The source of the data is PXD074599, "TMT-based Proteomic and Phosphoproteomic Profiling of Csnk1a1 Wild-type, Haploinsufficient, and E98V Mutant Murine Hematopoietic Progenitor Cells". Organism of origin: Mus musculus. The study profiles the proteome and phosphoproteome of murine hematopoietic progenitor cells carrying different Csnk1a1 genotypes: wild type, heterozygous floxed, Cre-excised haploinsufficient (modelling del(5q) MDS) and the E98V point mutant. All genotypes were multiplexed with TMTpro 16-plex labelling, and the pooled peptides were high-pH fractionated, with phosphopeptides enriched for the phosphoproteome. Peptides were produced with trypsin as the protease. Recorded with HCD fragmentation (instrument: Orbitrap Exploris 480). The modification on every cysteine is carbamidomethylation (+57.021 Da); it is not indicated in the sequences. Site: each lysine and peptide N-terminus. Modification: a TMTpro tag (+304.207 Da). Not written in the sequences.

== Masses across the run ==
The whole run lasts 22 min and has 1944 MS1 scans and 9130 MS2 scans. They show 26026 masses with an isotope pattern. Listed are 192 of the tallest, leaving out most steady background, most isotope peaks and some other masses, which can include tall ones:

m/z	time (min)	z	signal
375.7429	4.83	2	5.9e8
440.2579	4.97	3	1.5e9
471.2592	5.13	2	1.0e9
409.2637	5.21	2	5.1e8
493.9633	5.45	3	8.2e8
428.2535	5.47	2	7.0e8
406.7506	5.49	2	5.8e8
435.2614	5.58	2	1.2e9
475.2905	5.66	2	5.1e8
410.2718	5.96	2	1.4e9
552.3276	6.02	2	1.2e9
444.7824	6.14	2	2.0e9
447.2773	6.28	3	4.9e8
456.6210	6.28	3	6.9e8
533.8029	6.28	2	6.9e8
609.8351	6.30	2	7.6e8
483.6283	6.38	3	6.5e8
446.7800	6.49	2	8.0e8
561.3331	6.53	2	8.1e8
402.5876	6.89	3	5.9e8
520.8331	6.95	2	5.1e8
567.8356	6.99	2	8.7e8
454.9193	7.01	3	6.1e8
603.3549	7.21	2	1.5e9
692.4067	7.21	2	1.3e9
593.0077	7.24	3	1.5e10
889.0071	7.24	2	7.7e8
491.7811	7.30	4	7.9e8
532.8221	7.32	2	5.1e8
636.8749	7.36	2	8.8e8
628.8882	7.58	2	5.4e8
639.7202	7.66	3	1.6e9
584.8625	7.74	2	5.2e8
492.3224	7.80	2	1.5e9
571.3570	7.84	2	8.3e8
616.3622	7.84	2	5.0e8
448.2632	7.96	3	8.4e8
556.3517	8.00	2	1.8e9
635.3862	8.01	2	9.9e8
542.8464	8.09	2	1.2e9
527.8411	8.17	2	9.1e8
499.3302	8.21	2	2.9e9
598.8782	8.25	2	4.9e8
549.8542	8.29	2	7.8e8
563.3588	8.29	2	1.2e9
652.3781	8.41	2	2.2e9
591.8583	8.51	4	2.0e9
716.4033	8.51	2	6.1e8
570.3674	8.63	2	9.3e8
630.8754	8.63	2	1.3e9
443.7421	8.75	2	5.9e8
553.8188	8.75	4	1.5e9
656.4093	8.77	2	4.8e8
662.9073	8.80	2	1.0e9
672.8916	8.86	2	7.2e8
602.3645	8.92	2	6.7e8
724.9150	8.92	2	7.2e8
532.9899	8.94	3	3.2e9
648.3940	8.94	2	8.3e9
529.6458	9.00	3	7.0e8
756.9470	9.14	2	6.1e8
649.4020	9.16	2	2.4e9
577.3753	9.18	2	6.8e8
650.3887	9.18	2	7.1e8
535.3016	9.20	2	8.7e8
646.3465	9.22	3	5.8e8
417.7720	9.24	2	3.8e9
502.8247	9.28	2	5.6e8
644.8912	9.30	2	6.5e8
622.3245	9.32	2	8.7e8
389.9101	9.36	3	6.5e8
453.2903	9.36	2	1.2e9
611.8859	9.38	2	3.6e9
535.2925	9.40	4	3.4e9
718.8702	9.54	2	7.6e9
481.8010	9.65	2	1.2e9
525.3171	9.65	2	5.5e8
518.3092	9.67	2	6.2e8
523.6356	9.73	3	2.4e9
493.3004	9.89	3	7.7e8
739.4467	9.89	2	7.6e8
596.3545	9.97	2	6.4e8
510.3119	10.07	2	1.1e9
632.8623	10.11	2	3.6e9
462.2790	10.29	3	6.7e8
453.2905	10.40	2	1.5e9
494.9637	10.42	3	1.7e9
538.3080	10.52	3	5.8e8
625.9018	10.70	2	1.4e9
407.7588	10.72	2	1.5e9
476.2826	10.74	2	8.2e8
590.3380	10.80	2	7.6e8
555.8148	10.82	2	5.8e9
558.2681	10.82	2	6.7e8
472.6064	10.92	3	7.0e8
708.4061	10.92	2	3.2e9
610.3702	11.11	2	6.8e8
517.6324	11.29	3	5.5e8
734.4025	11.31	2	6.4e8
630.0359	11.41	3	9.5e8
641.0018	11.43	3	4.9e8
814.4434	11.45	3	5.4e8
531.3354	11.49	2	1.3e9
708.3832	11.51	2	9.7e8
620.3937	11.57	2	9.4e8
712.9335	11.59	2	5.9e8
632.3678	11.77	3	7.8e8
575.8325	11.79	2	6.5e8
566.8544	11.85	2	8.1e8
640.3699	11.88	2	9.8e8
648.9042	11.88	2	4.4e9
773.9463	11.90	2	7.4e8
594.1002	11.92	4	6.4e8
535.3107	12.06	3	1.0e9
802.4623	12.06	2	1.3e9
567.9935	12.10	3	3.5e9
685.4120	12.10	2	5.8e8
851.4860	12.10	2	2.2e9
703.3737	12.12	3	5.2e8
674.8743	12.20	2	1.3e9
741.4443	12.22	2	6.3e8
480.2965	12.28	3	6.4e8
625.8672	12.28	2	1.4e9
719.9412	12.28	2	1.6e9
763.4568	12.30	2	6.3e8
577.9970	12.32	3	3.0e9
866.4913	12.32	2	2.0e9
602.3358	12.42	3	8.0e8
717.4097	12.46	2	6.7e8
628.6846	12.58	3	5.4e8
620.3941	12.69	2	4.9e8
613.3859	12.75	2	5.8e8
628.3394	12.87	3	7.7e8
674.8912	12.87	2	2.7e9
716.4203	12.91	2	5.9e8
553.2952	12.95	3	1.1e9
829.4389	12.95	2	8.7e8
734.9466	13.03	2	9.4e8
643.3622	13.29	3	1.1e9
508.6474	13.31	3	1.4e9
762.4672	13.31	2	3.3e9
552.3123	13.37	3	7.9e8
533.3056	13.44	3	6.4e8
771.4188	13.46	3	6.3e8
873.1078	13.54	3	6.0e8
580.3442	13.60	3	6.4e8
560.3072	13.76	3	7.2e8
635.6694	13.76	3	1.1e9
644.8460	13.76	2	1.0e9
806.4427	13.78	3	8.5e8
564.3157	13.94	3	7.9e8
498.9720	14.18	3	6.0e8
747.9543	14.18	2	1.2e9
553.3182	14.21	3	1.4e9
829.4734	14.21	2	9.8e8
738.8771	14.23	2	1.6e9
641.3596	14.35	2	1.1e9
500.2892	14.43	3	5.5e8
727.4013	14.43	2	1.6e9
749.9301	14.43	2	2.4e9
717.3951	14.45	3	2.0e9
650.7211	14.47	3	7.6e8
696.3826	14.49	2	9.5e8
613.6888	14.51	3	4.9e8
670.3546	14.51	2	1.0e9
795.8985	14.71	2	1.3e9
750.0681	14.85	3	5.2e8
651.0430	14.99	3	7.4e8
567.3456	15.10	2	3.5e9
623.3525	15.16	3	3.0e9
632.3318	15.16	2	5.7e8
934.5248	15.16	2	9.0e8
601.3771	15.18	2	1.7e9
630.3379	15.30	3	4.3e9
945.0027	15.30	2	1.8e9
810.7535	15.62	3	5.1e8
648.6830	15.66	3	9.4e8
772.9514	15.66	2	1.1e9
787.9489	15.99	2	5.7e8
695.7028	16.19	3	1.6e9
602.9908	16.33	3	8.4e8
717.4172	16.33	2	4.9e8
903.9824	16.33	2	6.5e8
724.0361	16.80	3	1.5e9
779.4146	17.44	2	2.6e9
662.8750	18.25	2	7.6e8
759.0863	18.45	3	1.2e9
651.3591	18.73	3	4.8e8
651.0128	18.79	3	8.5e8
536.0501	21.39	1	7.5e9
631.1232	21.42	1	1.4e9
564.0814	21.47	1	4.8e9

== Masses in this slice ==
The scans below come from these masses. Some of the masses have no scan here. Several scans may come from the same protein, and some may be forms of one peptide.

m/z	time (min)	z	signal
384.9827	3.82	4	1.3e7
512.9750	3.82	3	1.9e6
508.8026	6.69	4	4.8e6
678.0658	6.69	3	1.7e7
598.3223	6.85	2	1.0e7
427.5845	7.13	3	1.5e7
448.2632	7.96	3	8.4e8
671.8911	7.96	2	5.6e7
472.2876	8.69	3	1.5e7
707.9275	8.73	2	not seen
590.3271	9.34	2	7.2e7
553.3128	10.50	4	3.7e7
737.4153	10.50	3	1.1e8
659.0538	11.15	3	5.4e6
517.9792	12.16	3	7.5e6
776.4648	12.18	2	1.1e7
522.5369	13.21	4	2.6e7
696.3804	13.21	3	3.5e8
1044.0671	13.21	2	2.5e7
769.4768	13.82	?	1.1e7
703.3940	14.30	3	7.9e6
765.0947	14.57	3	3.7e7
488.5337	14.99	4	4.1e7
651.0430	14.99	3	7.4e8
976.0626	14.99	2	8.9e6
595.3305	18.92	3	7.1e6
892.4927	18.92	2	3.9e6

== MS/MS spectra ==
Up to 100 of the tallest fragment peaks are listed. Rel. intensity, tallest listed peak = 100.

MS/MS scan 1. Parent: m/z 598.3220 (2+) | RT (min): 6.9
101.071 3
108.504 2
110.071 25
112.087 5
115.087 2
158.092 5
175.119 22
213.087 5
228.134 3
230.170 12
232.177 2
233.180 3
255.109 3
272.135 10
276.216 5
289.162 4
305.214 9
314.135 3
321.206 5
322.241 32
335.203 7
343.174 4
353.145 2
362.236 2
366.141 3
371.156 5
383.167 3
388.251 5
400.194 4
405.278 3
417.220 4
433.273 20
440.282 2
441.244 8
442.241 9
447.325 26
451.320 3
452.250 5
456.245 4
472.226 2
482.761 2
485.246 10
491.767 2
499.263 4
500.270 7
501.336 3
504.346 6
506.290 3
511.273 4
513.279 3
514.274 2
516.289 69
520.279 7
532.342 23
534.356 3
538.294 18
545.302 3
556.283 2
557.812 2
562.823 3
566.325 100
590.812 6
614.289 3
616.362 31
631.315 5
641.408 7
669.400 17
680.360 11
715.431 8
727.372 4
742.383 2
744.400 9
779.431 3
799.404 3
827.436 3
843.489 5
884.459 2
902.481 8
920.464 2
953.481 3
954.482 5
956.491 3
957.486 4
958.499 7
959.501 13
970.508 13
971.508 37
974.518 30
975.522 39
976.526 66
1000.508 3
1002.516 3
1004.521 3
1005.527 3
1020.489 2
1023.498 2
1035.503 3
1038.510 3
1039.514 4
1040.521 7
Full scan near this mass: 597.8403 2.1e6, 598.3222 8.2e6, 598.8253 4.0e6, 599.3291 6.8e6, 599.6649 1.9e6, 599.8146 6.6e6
Peptide matches:
1) M[Oxidation]IDVQNR, probability 99%
Source protein: GDP-L-fucose synthase (Gfus, P23591)
Peak annotations:
- 101.071: imm(Q)
- 112.087: imm(R-NH3)
- 158.092: y1-NH3
- 175.119: y1
- 272.135: y2-NH3
- 289.162: y2
- 305.214: tag ion
- 400.194: y3-NH3
- 417.220: y3
- 452.250: b1
- 499.263: y4-NH3
- 501.336: b2-CH4SO
- 516.289: y4
- 566.325: precursor-CH4SO 2+
- 614.289: y5-NH3
- 616.362: b3-CH4SO
- 631.315: y5
- 680.360: b3
- 715.431: b4-CH4SO
- 727.372: y6-NH3
- 744.400: y6
- 779.431: b4
- 843.489: b5-CH4SO

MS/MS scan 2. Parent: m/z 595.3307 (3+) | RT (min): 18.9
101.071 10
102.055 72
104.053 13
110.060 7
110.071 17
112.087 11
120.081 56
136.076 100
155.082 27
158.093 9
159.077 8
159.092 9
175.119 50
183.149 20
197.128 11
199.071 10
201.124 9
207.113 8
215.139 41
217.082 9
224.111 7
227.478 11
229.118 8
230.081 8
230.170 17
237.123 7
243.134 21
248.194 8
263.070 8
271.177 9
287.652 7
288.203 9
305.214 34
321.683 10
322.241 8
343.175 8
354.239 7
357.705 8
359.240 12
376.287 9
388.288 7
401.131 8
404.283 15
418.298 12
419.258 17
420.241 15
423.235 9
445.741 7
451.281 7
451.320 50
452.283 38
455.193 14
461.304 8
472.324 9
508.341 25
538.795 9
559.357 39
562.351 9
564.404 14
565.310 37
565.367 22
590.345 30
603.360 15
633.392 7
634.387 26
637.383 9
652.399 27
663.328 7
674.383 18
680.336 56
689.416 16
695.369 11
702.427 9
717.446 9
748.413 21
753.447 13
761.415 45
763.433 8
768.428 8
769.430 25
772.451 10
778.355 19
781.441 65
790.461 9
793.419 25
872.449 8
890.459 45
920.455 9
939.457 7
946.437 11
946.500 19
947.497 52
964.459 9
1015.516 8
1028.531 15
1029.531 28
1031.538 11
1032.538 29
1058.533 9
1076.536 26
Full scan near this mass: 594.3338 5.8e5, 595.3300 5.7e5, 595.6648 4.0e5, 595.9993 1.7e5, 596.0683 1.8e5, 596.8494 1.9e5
Peptide matches:
1) FLSEIESDSLALR, probability 99%
Source protein: Hexokinase-3 (Hk3, Q3TRM8)
Peak annotations:
- 102.055: imm(E)
- 112.087: imm(R-NH3)
- 120.081: imm(F)
- 158.093: y1-NH3
- 175.119: y1
- 271.177: y2-NH3
- 288.203: y2
- 305.214: tag ion
- 359.240: y3
- 452.283: b1
- 472.324: y4
- 559.357: y5
- 565.367: b2
- 634.387: b3-H2O
- 652.399: b3
- 674.383: y6
- 753.447: a4
- 761.415: y7
- 763.433: b4-H2O
- 781.441: b4
- 872.449: y8-H2O
- 890.459: y8

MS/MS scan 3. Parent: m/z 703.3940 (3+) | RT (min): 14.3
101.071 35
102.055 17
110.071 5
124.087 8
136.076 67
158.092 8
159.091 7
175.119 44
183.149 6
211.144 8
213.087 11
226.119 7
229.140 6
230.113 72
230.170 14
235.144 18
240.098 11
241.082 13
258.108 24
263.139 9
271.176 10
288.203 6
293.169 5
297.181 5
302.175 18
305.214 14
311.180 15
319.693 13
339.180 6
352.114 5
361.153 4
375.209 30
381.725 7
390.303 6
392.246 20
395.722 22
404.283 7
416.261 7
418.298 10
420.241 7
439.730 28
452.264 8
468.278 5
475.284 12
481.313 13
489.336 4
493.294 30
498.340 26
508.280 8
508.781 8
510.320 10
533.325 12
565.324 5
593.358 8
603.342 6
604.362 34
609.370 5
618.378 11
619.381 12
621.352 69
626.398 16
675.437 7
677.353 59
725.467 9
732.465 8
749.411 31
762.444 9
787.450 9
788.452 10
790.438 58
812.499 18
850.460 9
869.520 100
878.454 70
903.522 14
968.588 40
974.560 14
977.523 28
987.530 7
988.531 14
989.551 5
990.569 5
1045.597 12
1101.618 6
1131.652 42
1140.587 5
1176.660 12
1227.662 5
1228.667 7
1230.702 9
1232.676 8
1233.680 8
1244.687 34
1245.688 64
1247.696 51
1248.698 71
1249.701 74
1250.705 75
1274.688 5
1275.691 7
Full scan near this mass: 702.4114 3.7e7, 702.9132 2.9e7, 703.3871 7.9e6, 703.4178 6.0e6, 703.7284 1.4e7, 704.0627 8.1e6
Peptide matches:
1) STQQEVYVGSVQPILR, probability 99%
Source protein: Kinesin-like protein KIF22 (Kif22, Q3V300)
Peak annotations:
- 101.071: imm(Q)
- 102.055: imm(E)
- 136.076: imm(Y)
- 158.092: y1-NH3
- 175.119: y1
- 271.176: y2-NH3
- 288.203: y2
- 305.214: tag ion
- 392.246: b1
- 475.284: b2-H2O
- 481.313: y4-NH3
- 493.294: b2
- 498.340: y4
- 593.358: a3
- 603.342: b3-H2O
- 609.370: y5-NH3
- 621.352: b3
- 626.398: y5
- 725.467: y6
- 749.411: b4
- 812.499: y7
- 850.460: y15-NH3 2+
- 869.520: y8
- 878.454: b5
- 968.588: y9
- 977.523: b6
- 1131.652: y10
- 1140.587: b7

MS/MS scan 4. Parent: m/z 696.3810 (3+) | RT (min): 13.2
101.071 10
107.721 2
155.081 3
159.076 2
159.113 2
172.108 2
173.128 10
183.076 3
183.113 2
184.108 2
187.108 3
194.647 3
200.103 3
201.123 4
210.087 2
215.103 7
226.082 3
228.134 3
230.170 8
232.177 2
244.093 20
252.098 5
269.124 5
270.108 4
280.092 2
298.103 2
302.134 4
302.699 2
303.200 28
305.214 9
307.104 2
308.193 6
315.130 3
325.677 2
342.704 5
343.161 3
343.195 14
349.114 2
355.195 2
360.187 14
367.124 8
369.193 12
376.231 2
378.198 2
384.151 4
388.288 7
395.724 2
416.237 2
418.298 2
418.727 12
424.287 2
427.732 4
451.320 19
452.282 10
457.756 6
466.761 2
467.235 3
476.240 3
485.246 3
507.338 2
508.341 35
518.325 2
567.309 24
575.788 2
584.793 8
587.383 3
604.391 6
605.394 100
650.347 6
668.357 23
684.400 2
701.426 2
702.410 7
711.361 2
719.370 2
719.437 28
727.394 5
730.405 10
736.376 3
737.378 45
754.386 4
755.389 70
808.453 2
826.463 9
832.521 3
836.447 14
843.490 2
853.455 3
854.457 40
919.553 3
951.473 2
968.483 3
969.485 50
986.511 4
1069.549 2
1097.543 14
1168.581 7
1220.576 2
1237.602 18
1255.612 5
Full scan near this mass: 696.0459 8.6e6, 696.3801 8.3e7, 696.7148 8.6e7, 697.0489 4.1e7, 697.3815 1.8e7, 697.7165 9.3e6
Peptide matches:
1) FDTSVDQASINPGK, probability 99%
Source protein: Hexokinase-3 (Hk3, Q3TRM8)
Peak annotations:
- 101.071: imm(Q)
- 155.081: internal-PG
- 159.076: internal-AS
- 159.113: internal-SV-CO
- 172.108: internal-QA-CO
- 173.128: internal-SI-CO
- 183.113: internal-SI-H2O
- 187.108: internal-SV
- 200.103: internal-QA
- 201.123: internal-SI
- 215.103: internal-VD
- 228.134: internal-IN
- 244.093: internal-DQ
- 269.124: internal-NPG
- 302.134: internal-SVD
- 303.200: y3 2+
- 305.214: tag ion
- 315.130: internal-DQA
- 343.161: internal-VDQ
- 424.287: a1
- 451.320: y1
- 452.282: b1
- 508.341: y2
- 567.309: b2
- 587.383: y3-H2O
- 605.394: y3
- 650.347: b3-H2O
- 668.357: b3
- 701.426: y4-H2O
- 702.410: y4-NH3
- 719.437: y4
- 727.394: a4
- 737.378: b4-H2O
- 755.389: b4
- 826.463: a5
- 832.521: y5
- 836.447: b5-H2O
- 854.457: b5
- 919.553: y6
- 951.473: b6-H2O
- 969.485: b6
- 1069.549: a7
- 1097.543: b7
- 1168.581: b8
- 1237.602: b9-H2O
- 1255.612: b9

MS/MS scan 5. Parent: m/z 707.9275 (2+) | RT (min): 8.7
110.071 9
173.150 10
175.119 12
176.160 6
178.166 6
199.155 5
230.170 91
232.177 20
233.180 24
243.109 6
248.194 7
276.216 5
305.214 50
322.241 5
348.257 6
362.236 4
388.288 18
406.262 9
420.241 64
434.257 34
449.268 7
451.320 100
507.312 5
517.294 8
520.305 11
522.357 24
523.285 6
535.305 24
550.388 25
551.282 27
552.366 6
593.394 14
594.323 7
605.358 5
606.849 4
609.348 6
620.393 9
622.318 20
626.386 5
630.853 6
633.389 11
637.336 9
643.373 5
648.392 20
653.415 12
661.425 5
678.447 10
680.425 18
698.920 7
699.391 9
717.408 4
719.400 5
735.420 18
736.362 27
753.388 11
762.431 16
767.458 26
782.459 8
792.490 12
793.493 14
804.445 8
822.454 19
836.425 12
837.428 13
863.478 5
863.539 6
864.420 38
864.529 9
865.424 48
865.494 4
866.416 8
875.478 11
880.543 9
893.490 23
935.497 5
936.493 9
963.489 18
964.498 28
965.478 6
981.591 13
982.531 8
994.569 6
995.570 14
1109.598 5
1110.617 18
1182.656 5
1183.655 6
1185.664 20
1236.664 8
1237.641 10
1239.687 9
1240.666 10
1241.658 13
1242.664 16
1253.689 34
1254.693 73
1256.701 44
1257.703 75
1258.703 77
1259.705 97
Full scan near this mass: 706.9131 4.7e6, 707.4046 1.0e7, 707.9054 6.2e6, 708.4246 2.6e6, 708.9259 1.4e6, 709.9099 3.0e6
Peptide matches:
1) ETLSSAAK, probability 90%
Source protein: Echinoderm microtubule-associated protein-like 4 (Eml4, Q3UMY5)
Peak annotations:
- 305.214: tag ion
- 406.262: a1
- 434.257: b1
- 451.320: y1
- 507.312: a2
- 517.294: b2-H2O
- 522.357: y2
- 535.305: b2
- 593.394: y3
- 620.393: a3
- 648.392: b3
- 680.425: y4
- 698.920: precursor-H2O 2+
- 717.408: b4-H2O
- 735.420: b4
- 767.458: y5
- 804.445: b5-H2O
- 822.454: b5
- 865.494: a6
- 875.478: b6-H2O
- 880.543: y6
- 893.490: b6
- 981.591: y7

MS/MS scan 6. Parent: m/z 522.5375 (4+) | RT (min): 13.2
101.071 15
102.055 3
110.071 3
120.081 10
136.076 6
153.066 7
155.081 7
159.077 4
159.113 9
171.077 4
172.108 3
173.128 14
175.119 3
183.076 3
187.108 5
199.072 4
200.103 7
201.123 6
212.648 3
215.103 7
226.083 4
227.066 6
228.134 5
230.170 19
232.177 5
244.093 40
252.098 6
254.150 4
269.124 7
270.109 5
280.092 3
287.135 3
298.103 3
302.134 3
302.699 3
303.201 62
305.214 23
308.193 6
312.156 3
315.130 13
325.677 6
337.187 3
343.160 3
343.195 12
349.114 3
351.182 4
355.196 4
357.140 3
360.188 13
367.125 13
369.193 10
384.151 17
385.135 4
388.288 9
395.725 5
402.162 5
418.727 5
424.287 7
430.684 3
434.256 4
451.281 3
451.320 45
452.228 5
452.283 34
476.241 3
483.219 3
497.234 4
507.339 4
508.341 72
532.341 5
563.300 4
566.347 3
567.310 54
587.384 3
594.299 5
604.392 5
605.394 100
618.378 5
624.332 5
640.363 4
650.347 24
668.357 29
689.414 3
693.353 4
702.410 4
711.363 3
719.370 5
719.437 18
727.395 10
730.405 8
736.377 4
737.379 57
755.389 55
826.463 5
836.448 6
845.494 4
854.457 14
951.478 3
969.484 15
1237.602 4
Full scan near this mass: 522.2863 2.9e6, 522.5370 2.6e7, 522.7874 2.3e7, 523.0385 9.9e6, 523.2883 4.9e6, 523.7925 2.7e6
Same neutral mass as scan 4, at another charge and at about the same time. Recurring here: scan 4's b4, b5, b6, y1, y2, y3, y3 2+ and y4.
Peptide matches:
1) FDTSVDQASINPGK, probability 99%
Source protein: Hexokinase-3 (Hk3, Q3TRM8)
Peak annotations:
- 101.071: imm(Q)
- 120.081: imm(F)
- 155.081: internal-PG
- 159.077: internal-AS
- 159.113: internal-SV-CO
- 172.108: internal-QA-CO
- 173.128: internal-SI-CO
- 187.108: internal-SV
- 200.103: internal-QA
- 201.123: internal-SI
- 215.103: internal-VD
- 228.134: internal-IN
- 244.093: internal-DQ
- 269.124: internal-NPG
- 287.135: internal-QAS
- 302.134: internal-SVD
- 303.201: y3 2+
- 305.214: tag ion
- 315.130: internal-DQA
- 343.160: internal-VDQ
- 402.162: internal-DQAS
- 424.287: a1
- 451.320: y1
- 452.283: b1
- 508.341: y2
- 567.310: b2
- 587.384: y3-H2O
- 605.394: y3
- 640.363: a3
- 650.347: b3-H2O
- 668.357: b3
- 702.410: y4-NH3
- 719.437: y4
- 727.395: a4
- 737.379: b4-H2O
- 755.389: b4
- 826.463: a5
- 836.448: b5-H2O
- 854.457: b5
- 951.478: b6-H2O
- 969.484: b6
- 1237.602: b9-H2O

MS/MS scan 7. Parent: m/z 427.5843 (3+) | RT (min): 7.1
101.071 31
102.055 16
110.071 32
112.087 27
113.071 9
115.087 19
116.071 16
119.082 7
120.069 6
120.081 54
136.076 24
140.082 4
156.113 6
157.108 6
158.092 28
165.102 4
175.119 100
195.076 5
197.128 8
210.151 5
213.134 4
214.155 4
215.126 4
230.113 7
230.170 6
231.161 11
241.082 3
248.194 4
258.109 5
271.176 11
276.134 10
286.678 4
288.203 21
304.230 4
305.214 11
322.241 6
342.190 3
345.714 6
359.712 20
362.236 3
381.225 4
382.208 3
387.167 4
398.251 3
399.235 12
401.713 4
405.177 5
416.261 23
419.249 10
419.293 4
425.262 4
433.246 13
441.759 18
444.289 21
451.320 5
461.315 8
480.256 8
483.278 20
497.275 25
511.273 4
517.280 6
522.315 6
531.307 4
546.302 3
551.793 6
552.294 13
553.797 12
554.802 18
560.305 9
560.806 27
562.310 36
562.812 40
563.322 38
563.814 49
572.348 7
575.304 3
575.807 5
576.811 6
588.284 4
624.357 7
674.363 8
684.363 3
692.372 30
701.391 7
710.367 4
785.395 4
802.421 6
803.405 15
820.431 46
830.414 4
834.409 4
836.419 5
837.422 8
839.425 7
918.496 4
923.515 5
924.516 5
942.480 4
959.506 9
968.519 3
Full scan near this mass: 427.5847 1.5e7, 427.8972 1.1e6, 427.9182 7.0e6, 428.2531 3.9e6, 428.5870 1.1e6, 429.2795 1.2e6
Peptide matches:
1) RQEFQIR, probability 99%
Source protein: Kinesin-like protein KIF21B (Kif21b, Q9QXL1)
Peak annotations:
- 101.071: imm(Q)
- 102.055: imm(E)
- 112.087: imm(R-NH3)
- 120.081: imm(F)
- 157.108: y1-H2O
- 158.092: y1-NH3
- 175.119: y1
- 230.113: internal-QE-CO
- 231.161: b1 2+
- 258.109: internal-QE
- 271.176: y2-NH3
- 276.134: internal-FQ
- 286.678: b2-NH3 2+
- 288.203: y2
- 305.214: tag ion
- 359.712: b3 2+
- 387.167: internal-QEF-H2O
- 398.251: y3-H2O
- 399.235: y3-NH3
- 401.713: y6-H2O 2+
- 405.177: internal-QEF
- 416.261: y3
- 433.246: b4 2+
- 461.315: b1
- 497.275: b5 2+
- 546.302: y4-NH3
- 572.348: b2-NH3
- 674.363: y5-H2O
- 692.372: y5
- 701.391: b3-NH3
- 802.421: y6-H2O
- 803.405: y6-NH3
- 820.431: y6

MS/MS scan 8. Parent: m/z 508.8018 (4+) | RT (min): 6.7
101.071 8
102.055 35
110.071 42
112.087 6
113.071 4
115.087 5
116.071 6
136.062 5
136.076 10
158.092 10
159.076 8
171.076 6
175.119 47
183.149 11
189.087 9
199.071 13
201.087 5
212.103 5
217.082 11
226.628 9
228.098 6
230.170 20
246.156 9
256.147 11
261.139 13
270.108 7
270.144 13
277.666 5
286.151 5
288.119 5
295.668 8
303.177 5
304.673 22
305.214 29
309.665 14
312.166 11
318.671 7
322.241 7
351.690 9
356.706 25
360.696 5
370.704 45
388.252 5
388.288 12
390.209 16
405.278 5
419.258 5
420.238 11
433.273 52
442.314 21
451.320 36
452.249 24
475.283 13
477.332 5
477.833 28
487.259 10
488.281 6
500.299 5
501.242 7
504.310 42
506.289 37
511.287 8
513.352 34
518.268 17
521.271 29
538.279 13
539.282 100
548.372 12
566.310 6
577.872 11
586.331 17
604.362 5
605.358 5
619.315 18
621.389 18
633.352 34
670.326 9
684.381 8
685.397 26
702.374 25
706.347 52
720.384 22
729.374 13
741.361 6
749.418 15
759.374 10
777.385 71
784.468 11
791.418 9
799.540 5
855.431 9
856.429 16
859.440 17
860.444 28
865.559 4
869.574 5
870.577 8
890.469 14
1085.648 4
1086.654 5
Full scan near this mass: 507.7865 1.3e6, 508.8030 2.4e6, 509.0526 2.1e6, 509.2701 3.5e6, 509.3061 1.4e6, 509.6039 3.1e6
Peptide matches:
1) QAESASEAAKK, probability 99%
Source protein: B-cell receptor-associated protein 31 (Bcap31, Q61335)
Peak annotations:
- 101.071: imm(Q)
- 102.055: imm(E)
- 270.108: internal-AES-H2O
- 288.119: internal-AES
- 305.214: tag ion
- 405.278: a1
- 433.273: b1
- 442.314: y2 2+
- 451.320: y1
- 477.833: y3 2+
- 504.310: b2
- 513.352: y4 2+
- 577.872: y5 2+
- 605.358: a3
- 621.389: y6 2+
- 633.352: b3
- 702.374: b4-H2O
- 720.384: b4
- 791.418: b5
- 860.444: b6-H2O

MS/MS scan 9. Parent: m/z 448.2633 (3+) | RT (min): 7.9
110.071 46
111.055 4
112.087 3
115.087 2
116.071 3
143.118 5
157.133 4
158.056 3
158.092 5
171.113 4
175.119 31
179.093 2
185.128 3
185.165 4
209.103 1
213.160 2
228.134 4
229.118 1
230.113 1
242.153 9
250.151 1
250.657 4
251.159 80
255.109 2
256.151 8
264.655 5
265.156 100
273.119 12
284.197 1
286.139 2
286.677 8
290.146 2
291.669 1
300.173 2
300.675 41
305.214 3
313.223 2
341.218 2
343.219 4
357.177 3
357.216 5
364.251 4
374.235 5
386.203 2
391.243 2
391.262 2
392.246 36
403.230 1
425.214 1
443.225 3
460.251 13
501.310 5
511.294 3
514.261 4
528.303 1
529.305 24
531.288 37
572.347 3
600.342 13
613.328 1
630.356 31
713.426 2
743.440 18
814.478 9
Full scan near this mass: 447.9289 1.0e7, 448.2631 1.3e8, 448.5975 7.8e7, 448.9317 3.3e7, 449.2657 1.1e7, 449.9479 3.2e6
Peptide matches:
1) SHAIFTIHL, probability 90%
Source protein: Kinesin-like protein KIF21B (Kif21b, Q9QXL1)
Peak annotations:
- 110.071: imm(H)
- 157.133: internal-AI-CO
- 185.128: internal-AI
- 209.103: internal-HA
- 256.151: b2-H2O 2+
- 265.156: b2 2+
- 291.669: b3-H2O 2+
- 300.675: b3 2+
- 305.214: tag ion
- 357.216: b4 2+
- 364.251: a1
- 392.246: b1
- 501.310: a2
- 511.294: b2-H2O
- 529.305: b2
- 572.347: a3
- 600.342: b3
- 630.356: y5
- 713.426: b4
- 743.440: y6
- 814.478: y7

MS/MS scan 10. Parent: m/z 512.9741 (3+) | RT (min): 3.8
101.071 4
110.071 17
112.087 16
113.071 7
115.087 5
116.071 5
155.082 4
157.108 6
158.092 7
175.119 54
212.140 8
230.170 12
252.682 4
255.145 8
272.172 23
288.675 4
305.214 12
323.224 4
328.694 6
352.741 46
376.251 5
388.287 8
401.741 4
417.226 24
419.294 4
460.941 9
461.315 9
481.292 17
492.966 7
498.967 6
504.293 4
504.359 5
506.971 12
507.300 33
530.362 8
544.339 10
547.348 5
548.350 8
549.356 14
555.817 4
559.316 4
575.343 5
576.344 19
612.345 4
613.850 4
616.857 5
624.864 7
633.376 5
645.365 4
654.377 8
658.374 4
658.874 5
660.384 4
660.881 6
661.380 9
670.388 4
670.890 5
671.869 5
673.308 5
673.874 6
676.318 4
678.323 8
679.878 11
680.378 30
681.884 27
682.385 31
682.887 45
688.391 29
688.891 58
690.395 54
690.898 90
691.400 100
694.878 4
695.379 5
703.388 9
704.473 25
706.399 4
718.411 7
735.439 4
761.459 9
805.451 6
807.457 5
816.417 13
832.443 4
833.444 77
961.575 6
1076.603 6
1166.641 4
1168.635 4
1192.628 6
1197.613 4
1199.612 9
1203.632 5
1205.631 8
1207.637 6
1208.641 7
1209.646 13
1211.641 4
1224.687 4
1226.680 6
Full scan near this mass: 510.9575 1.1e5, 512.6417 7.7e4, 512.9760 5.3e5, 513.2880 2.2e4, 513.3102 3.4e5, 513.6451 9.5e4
Peptide matches:
1) RDAADKPR, probability 98%
Source protein: Chromobox protein homolog 3 (Cbx3, P23198)
Peak annotations:
- 112.087: imm(R-NH3)
- 157.108: y1-H2O
- 158.092: y1-NH3
- 175.119: y1
- 255.145: y2-NH3
- 272.172: y2
- 288.675: b2 2+
- 305.214: tag ion
- 352.741: y3 2+
- 401.741: y4-NH3 2+
- 417.226: b5 2+
- 461.315: b1
- 481.292: y6 2+
- 506.971: precursor-H2O 3+
- 507.300: precursor-NH3 3+
- 548.350: a2
- 559.316: b2-NH3
- 576.344: b2
- 624.864: b6-NH3 2+
- 633.376: b6 2+
- 704.473: y3
- 718.411: b4
- 805.451: a5
- 816.417: b5-NH3
- 833.444: b5
- 961.575: y6
- 1076.603: y7

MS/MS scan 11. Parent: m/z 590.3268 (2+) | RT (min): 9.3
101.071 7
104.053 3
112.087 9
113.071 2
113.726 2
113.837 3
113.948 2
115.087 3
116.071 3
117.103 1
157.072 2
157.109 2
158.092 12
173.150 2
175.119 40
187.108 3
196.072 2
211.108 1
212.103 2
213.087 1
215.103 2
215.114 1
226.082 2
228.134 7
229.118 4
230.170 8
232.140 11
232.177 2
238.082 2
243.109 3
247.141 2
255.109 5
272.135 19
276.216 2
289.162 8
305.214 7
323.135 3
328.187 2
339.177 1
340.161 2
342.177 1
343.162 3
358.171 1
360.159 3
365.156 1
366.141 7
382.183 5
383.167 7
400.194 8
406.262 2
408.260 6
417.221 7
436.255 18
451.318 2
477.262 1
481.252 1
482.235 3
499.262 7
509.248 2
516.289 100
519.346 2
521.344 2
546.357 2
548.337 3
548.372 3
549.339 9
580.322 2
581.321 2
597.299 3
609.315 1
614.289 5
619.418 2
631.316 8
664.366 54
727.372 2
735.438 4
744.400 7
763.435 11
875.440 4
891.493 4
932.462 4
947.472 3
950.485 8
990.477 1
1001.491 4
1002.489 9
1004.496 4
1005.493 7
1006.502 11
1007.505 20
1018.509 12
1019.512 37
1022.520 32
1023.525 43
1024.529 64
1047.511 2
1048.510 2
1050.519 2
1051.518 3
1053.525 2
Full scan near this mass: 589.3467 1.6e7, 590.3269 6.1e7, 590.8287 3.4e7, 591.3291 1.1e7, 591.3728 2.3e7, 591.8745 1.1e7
Compared with scan 1, this peptide measures about 15.99 Da lighter. Shared peaks include scan 1's y1, y2, y3, y4, y5 and y6. Moved by the same mass: that scan's b1 to 436.255, b3 to 664.366, b4 to 763.435.
Peptide matches:
1) MIDVQNR, probability 99%
Source protein: GDP-L-fucose synthase (Gfus, P23591)
Peak annotations:
- 101.071: imm(Q)
- 104.053: imm(M)
- 112.087: imm(R-NH3)
- 157.109: y1-H2O
- 158.092: y1-NH3
- 175.119: y1
- 187.108: internal-DV-CO
- 215.103: internal-DV
- 215.114: internal-QN-CO
- 228.134: internal-VQ
- 229.118: internal-ID
- 243.109: internal-QN
- 272.135: y2-NH3
- 289.162: y2
- 305.214: tag ion
- 328.187: internal-IDV
- 342.177: internal-VQN
- 343.162: internal-DVQ
- 400.194: y3-NH3
- 408.260: a1
- 417.221: y3
- 436.255: b1
- 499.262: y4-NH3
- 516.289: y4
- 521.344: a2
- 549.339: b2
- 581.321: precursor-H2O 2+
- 614.289: y5-NH3
- 631.316: y5
- 664.366: b3
- 727.372: y6-NH3
- 735.438: a4
- 744.400: y6
- 763.435: b4
- 891.493: b5

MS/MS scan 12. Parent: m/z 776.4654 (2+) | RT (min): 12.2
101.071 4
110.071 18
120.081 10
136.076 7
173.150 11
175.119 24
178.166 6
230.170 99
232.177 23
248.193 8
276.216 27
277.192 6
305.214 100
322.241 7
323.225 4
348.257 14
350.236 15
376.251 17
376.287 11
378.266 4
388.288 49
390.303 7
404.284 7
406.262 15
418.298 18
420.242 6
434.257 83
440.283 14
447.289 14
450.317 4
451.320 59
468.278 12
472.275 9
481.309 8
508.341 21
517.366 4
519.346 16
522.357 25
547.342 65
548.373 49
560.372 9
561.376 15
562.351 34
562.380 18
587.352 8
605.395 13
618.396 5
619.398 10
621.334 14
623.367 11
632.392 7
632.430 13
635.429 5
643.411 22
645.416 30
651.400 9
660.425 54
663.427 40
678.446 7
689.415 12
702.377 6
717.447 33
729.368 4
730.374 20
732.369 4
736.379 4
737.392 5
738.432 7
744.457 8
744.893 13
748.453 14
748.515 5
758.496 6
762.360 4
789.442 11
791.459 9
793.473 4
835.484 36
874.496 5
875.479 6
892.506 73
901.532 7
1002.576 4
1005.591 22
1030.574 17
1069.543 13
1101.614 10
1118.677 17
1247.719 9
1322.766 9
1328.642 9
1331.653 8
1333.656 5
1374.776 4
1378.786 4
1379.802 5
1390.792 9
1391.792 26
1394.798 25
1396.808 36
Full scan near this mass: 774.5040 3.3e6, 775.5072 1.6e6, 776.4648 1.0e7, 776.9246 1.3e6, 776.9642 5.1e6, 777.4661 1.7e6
Peptide matches:
1) ELLGPSEAK, probability 99%
Source protein: Kinesin-like protein KIF22 (Kif22, Q3V300)
Peak annotations:
- 305.214: tag ion
- 406.262: a1
- 434.257: b1
- 451.320: y1
- 519.346: a2
- 522.357: y2
- 547.342: b2
- 632.430: a3
- 651.400: y3
- 660.425: b3
- 717.447: b4
- 738.432: y4
- 835.484: y5
- 874.496: y6-H2O
- 875.479: y6-NH3
- 892.506: y6
- 901.532: b6
- 1002.576: a7
- 1005.591: y7
- 1030.574: b7
- 1101.614: b8
- 1118.677: y8

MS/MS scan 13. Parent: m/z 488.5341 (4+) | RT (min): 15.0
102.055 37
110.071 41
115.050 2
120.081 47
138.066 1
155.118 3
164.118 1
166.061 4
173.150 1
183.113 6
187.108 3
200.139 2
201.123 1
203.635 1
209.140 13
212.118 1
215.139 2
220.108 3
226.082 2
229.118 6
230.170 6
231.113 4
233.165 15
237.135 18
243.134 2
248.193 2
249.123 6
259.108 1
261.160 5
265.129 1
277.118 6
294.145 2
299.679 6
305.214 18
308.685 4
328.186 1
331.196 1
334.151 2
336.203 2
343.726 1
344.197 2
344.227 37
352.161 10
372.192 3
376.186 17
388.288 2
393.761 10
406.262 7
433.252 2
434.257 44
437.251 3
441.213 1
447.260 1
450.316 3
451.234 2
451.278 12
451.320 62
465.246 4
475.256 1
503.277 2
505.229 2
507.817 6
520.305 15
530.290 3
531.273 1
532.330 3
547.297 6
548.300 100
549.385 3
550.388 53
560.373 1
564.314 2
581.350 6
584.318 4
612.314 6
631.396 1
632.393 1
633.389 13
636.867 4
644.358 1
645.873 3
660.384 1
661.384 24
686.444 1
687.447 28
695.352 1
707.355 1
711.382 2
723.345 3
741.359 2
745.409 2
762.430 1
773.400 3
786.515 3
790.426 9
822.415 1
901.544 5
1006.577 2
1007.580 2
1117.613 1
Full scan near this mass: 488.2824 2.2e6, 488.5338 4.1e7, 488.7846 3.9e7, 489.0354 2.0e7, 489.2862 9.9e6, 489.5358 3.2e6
Peptide matches:
1) ENLEFIDVHVK, probability 99%
Source protein: Leukocyte elastase inhibitor A (Serpinb1a, Q9D154)
Peak annotations:
- 102.055: imm(E)
- 110.071: imm(H)
- 120.081: imm(F)
- 201.123: internal-ID-CO
- 209.140: internal-VH-CO
- 215.139: internal-LE-CO
- 229.118: internal-ID
- 233.165: internal-FI-CO
- 237.135: internal-VH
- 243.134: internal-LE
- 249.123: internal-EF-CO
- 259.108: internal-EF-H2O
- 261.160: internal-FI
- 277.118: internal-EF
- 305.214: tag ion
- 328.186: internal-IDV
- 336.203: internal-VHV
- 344.227: y3 2+
- 352.161: internal-DVH
- 376.186: internal-FID
- 393.761: y4 2+
- 406.262: a1
- 434.257: b1
- 451.278: y5 2+
- 451.320: y1
- 465.246: internal-IDVH
- 475.256: internal-FIDV
- 505.229: internal-EFID
- 507.817: y6 2+
- 520.305: a2
- 530.290: b2-H2O
- 531.273: b2-NH3
- 548.300: b2
- 550.388: y2
- 581.350: y7 2+
- 633.389: a3
- 636.867: y8-H2O 2+
- 644.358: b3-NH3
- 645.873: y8 2+
- 661.384: b3
- 687.447: y3
- 762.430: a4
- 773.400: b4-NH3
- 786.515: y4
- 790.426: b4
- 901.544: y5

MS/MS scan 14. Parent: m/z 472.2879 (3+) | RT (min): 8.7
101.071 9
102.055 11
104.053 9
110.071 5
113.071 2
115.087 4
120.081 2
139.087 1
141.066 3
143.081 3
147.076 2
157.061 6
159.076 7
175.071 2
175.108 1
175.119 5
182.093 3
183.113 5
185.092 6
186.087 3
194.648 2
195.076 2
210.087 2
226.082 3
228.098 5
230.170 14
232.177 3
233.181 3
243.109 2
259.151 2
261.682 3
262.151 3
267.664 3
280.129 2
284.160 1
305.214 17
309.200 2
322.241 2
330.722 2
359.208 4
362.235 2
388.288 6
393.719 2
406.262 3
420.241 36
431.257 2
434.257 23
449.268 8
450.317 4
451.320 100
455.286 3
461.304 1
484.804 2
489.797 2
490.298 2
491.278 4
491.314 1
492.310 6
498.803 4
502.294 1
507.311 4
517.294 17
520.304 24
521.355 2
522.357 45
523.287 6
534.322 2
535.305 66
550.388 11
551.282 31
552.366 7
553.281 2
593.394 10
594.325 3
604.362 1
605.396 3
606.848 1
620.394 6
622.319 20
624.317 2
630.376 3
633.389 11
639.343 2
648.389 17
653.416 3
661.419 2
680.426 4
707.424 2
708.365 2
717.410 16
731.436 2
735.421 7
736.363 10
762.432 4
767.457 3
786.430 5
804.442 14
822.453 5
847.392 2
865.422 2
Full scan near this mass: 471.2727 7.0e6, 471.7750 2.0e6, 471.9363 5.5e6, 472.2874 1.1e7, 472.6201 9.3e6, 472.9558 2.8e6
The same neutral mass as scan 5, in a different charge state and at about the same time. Recurring here: scan 5's b3, b4, b5, y1, y2, y3, y4 and y5.
Peptide matches:
1) ETLSSAAK, probability 90%
Source protein: Echinoderm microtubule-associated protein-like 4 (Eml4, Q3UMY5)
Peak annotations:
- 102.055: imm(E)
- 115.087: internal-AA-CO
- 141.066: internal-SA-H2O
- 143.081: internal-AA
- 147.076: internal-SS-CO
- 157.061: internal-SS-H2O
- 159.076: internal-SA
- 175.071: internal-SS
- 261.682: y2 2+
- 305.214: tag ion
- 406.262: a1
- 434.257: b1
- 451.320: y1
- 507.311: a2
- 517.294: b2-H2O
- 522.357: y2
- 535.305: b2
- 593.394: y3
- 620.394: a3
- 630.376: b3-H2O
- 648.389: b3
- 680.426: y4
- 707.424: a4
- 717.410: b4-H2O
- 735.421: b4
- 767.457: y5
- 804.442: b5-H2O
- 822.453: b5

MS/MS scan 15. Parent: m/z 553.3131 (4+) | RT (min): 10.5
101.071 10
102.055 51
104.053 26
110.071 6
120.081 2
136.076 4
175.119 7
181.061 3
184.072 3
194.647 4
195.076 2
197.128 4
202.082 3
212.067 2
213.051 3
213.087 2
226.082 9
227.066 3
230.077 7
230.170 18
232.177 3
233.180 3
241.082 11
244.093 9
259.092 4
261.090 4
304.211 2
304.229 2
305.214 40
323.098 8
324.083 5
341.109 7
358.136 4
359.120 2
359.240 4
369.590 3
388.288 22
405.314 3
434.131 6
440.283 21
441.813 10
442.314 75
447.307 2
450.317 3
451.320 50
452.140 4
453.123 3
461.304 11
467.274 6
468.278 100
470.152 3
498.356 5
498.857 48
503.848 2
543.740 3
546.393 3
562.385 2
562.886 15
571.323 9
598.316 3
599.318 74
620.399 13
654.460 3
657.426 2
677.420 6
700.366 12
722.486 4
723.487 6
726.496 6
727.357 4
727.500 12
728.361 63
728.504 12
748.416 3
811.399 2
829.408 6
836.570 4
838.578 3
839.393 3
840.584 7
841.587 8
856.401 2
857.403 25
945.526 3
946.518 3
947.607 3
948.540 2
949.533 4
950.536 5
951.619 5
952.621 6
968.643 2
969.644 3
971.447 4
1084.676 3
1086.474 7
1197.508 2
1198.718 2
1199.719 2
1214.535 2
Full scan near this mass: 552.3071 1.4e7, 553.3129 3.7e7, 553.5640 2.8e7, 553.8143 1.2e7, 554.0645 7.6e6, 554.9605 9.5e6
Peptide matches:
1) YMEENDQLKK, probability 99%
Source protein: B-cell receptor-associated protein 31 (Bcap31, Q61335)
Peak annotations:
- 101.071: imm(Q)
- 102.055: imm(E)
- 104.053: imm(M)
- 136.076: imm(Y)
- 202.082: internal-ND-CO
- 226.082: internal-EN-H2O
- 230.077: internal-ND
- 241.082: internal-EE-H2O
- 244.093: internal-EN
- 259.092: internal-EE
- 261.090: internal-ME
- 305.214: tag ion
- 341.109: internal-END-H2O
- 358.136: internal-NDQ
- 359.120: internal-END
- 440.283: a1
- 442.314: y2 2+
- 451.320: y1
- 468.278: b1
- 498.857: y3 2+
- 546.393: internal-LK
- 562.886: y4 2+
- 571.323: a2
- 599.318: b2
- 620.399: y5 2+
- 677.420: y6 2+
- 700.366: a3
- 728.361: b3
- 829.408: a4
- 839.393: b4-H2O
- 857.403: b4
- 971.447: b5
- 1086.474: b6
- 1197.508: b7-NH3
- 1214.535: b7

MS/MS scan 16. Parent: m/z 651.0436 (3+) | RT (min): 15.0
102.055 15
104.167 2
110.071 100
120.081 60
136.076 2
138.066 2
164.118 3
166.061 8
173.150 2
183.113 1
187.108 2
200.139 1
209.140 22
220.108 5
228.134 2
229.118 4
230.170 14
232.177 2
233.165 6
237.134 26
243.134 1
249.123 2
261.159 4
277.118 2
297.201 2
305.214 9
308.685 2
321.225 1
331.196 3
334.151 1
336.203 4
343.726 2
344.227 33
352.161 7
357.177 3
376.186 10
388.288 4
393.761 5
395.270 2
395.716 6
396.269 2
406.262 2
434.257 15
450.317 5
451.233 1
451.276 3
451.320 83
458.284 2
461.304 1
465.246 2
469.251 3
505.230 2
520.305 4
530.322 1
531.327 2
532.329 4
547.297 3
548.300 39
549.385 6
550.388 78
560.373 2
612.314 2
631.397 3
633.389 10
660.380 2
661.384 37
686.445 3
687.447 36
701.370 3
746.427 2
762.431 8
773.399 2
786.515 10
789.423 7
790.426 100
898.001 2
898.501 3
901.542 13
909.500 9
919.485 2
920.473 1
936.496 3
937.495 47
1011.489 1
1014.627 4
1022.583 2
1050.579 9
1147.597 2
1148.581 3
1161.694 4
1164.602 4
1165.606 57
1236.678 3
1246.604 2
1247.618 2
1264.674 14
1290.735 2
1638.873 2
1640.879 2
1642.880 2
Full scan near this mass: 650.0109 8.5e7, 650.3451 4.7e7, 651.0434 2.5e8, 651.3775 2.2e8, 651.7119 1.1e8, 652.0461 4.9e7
Same neutral mass as scan 13, in a different charge state and at about the same time. Recurring here: scan 13's y1, y2, y3, y3 2+, y4, y4 2+, y5 and y5 2+.
Peptide matches:
1) ENLEFIDVHVK, probability 99%
Source protein: Leukocyte elastase inhibitor A (Serpinb1a, Q9D154)
Peak annotations:
- 102.055: imm(E)
- 110.071: imm(H)
- 120.081: imm(F)
- 200.139: internal-NL-CO
- 209.140: internal-VH-CO
- 228.134: internal-NL
- 229.118: internal-ID
- 233.165: internal-FI-CO
- 237.134: internal-VH
- 243.134: internal-LE
- 249.123: internal-EF-CO
- 261.159: internal-FI
- 277.118: internal-EF
- 305.214: tag ion
- 336.203: internal-VHV
- 344.227: y3 2+
- 352.161: internal-DVH
- 357.177: internal-NLE
- 376.186: internal-FID
- 393.761: y4 2+
- 406.262: a1
- 434.257: b1
- 451.233: internal-DVHV
- 451.276: y5 2+
- 451.320: y1
- 465.246: internal-IDVH
- 505.230: internal-EFID
- 520.305: a2
- 548.300: b2
- 550.388: y2
- 633.389: a3
- 661.384: b3
- 687.447: y3
- 701.370: b9 2+
- 762.431: a4
- 773.399: b4-NH3
- 786.515: y4
- 790.426: b4
- 901.542: y5
- 909.500: a5
- 919.485: b5-H2O
- 920.473: b5-NH3
- 937.495: b5
- 1014.627: y6
- 1022.583: a6
- 1050.579: b6
- 1147.597: b7-H2O
- 1148.581: b7-NH3
- 1161.694: y7
- 1165.606: b7
- 1236.678: a8
- 1264.674: b8
- 1290.735: y8

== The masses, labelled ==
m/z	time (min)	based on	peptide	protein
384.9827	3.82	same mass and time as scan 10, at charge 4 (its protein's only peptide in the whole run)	RDAADKPR	Cbx3 (rests on one peptide)
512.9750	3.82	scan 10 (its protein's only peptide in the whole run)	RDAADKPR	Cbx3 (rests on one peptide)
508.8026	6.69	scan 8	QAESASEAAKK	Bcap31
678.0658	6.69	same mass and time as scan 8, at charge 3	QAESASEAAKK	Bcap31
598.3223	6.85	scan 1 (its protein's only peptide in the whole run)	M[Oxidation]IDVQNR	Gfus (rests on one peptide)
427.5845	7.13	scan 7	RQEFQIR	Kif21b
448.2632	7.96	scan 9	SHAIFTIHL	Kif21b
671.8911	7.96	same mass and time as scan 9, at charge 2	SHAIFTIHL	Kif21b
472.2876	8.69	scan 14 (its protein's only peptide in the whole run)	ETLSSAAK	Eml4 (rests on one peptide)
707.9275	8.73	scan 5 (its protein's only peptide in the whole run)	ETLSSAAK	Eml4 (rests on one peptide)
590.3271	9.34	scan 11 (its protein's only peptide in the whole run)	MIDVQNR	Gfus (rests on one peptide)
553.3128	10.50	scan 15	YMEENDQLKK	Bcap31
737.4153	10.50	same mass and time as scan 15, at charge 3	YMEENDQLKK	Bcap31
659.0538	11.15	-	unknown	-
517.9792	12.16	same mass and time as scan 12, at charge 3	ELLGPSEAK	Kif22
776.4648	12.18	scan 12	ELLGPSEAK	Kif22
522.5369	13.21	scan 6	FDTSVDQASINPGK	Hk3
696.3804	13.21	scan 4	FDTSVDQASINPGK	Hk3
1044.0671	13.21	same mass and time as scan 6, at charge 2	FDTSVDQASINPGK	Hk3
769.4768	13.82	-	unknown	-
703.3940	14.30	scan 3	STQQEVYVGSVQPILR	Kif22
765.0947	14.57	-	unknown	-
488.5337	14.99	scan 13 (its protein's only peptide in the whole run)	ENLEFIDVHVK	Serpinb1a (rests on one peptide)
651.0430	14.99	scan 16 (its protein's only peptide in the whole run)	ENLEFIDVHVK	Serpinb1a (rests on one peptide)
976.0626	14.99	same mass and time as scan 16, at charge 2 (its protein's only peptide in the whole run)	ENLEFIDVHVK	Serpinb1a (rests on one peptide)
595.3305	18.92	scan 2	FLSEIESDSLALR	Hk3
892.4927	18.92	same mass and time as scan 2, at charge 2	FLSEIESDSLALR	Hk3

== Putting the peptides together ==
- Scans 2, 4 and 6: 2 peptides of Hexokinase-3 (Hk3, Q3TRM8). These scans cover residues 730-743 and 791-803 of its 922 residues.
- Scans 3 and 12: 2 peptides of Kinesin-like protein KIF22 (Kif22, Q3V300). These scans cover residues 93-108 and 387-395 of its 660 residues.
- Scans 7 and 9: 2 peptides of Kinesin-like protein KIF21B (Kif21b, Q9QXL1). These scans cover residues 225-233 and 794-800 of its 1668 residues.
- Scans 8 and 15: 2 peptides of B-cell receptor-associated protein 31 (Bcap31, Q61335). These scans cover residues 139-159 of its 245 residues.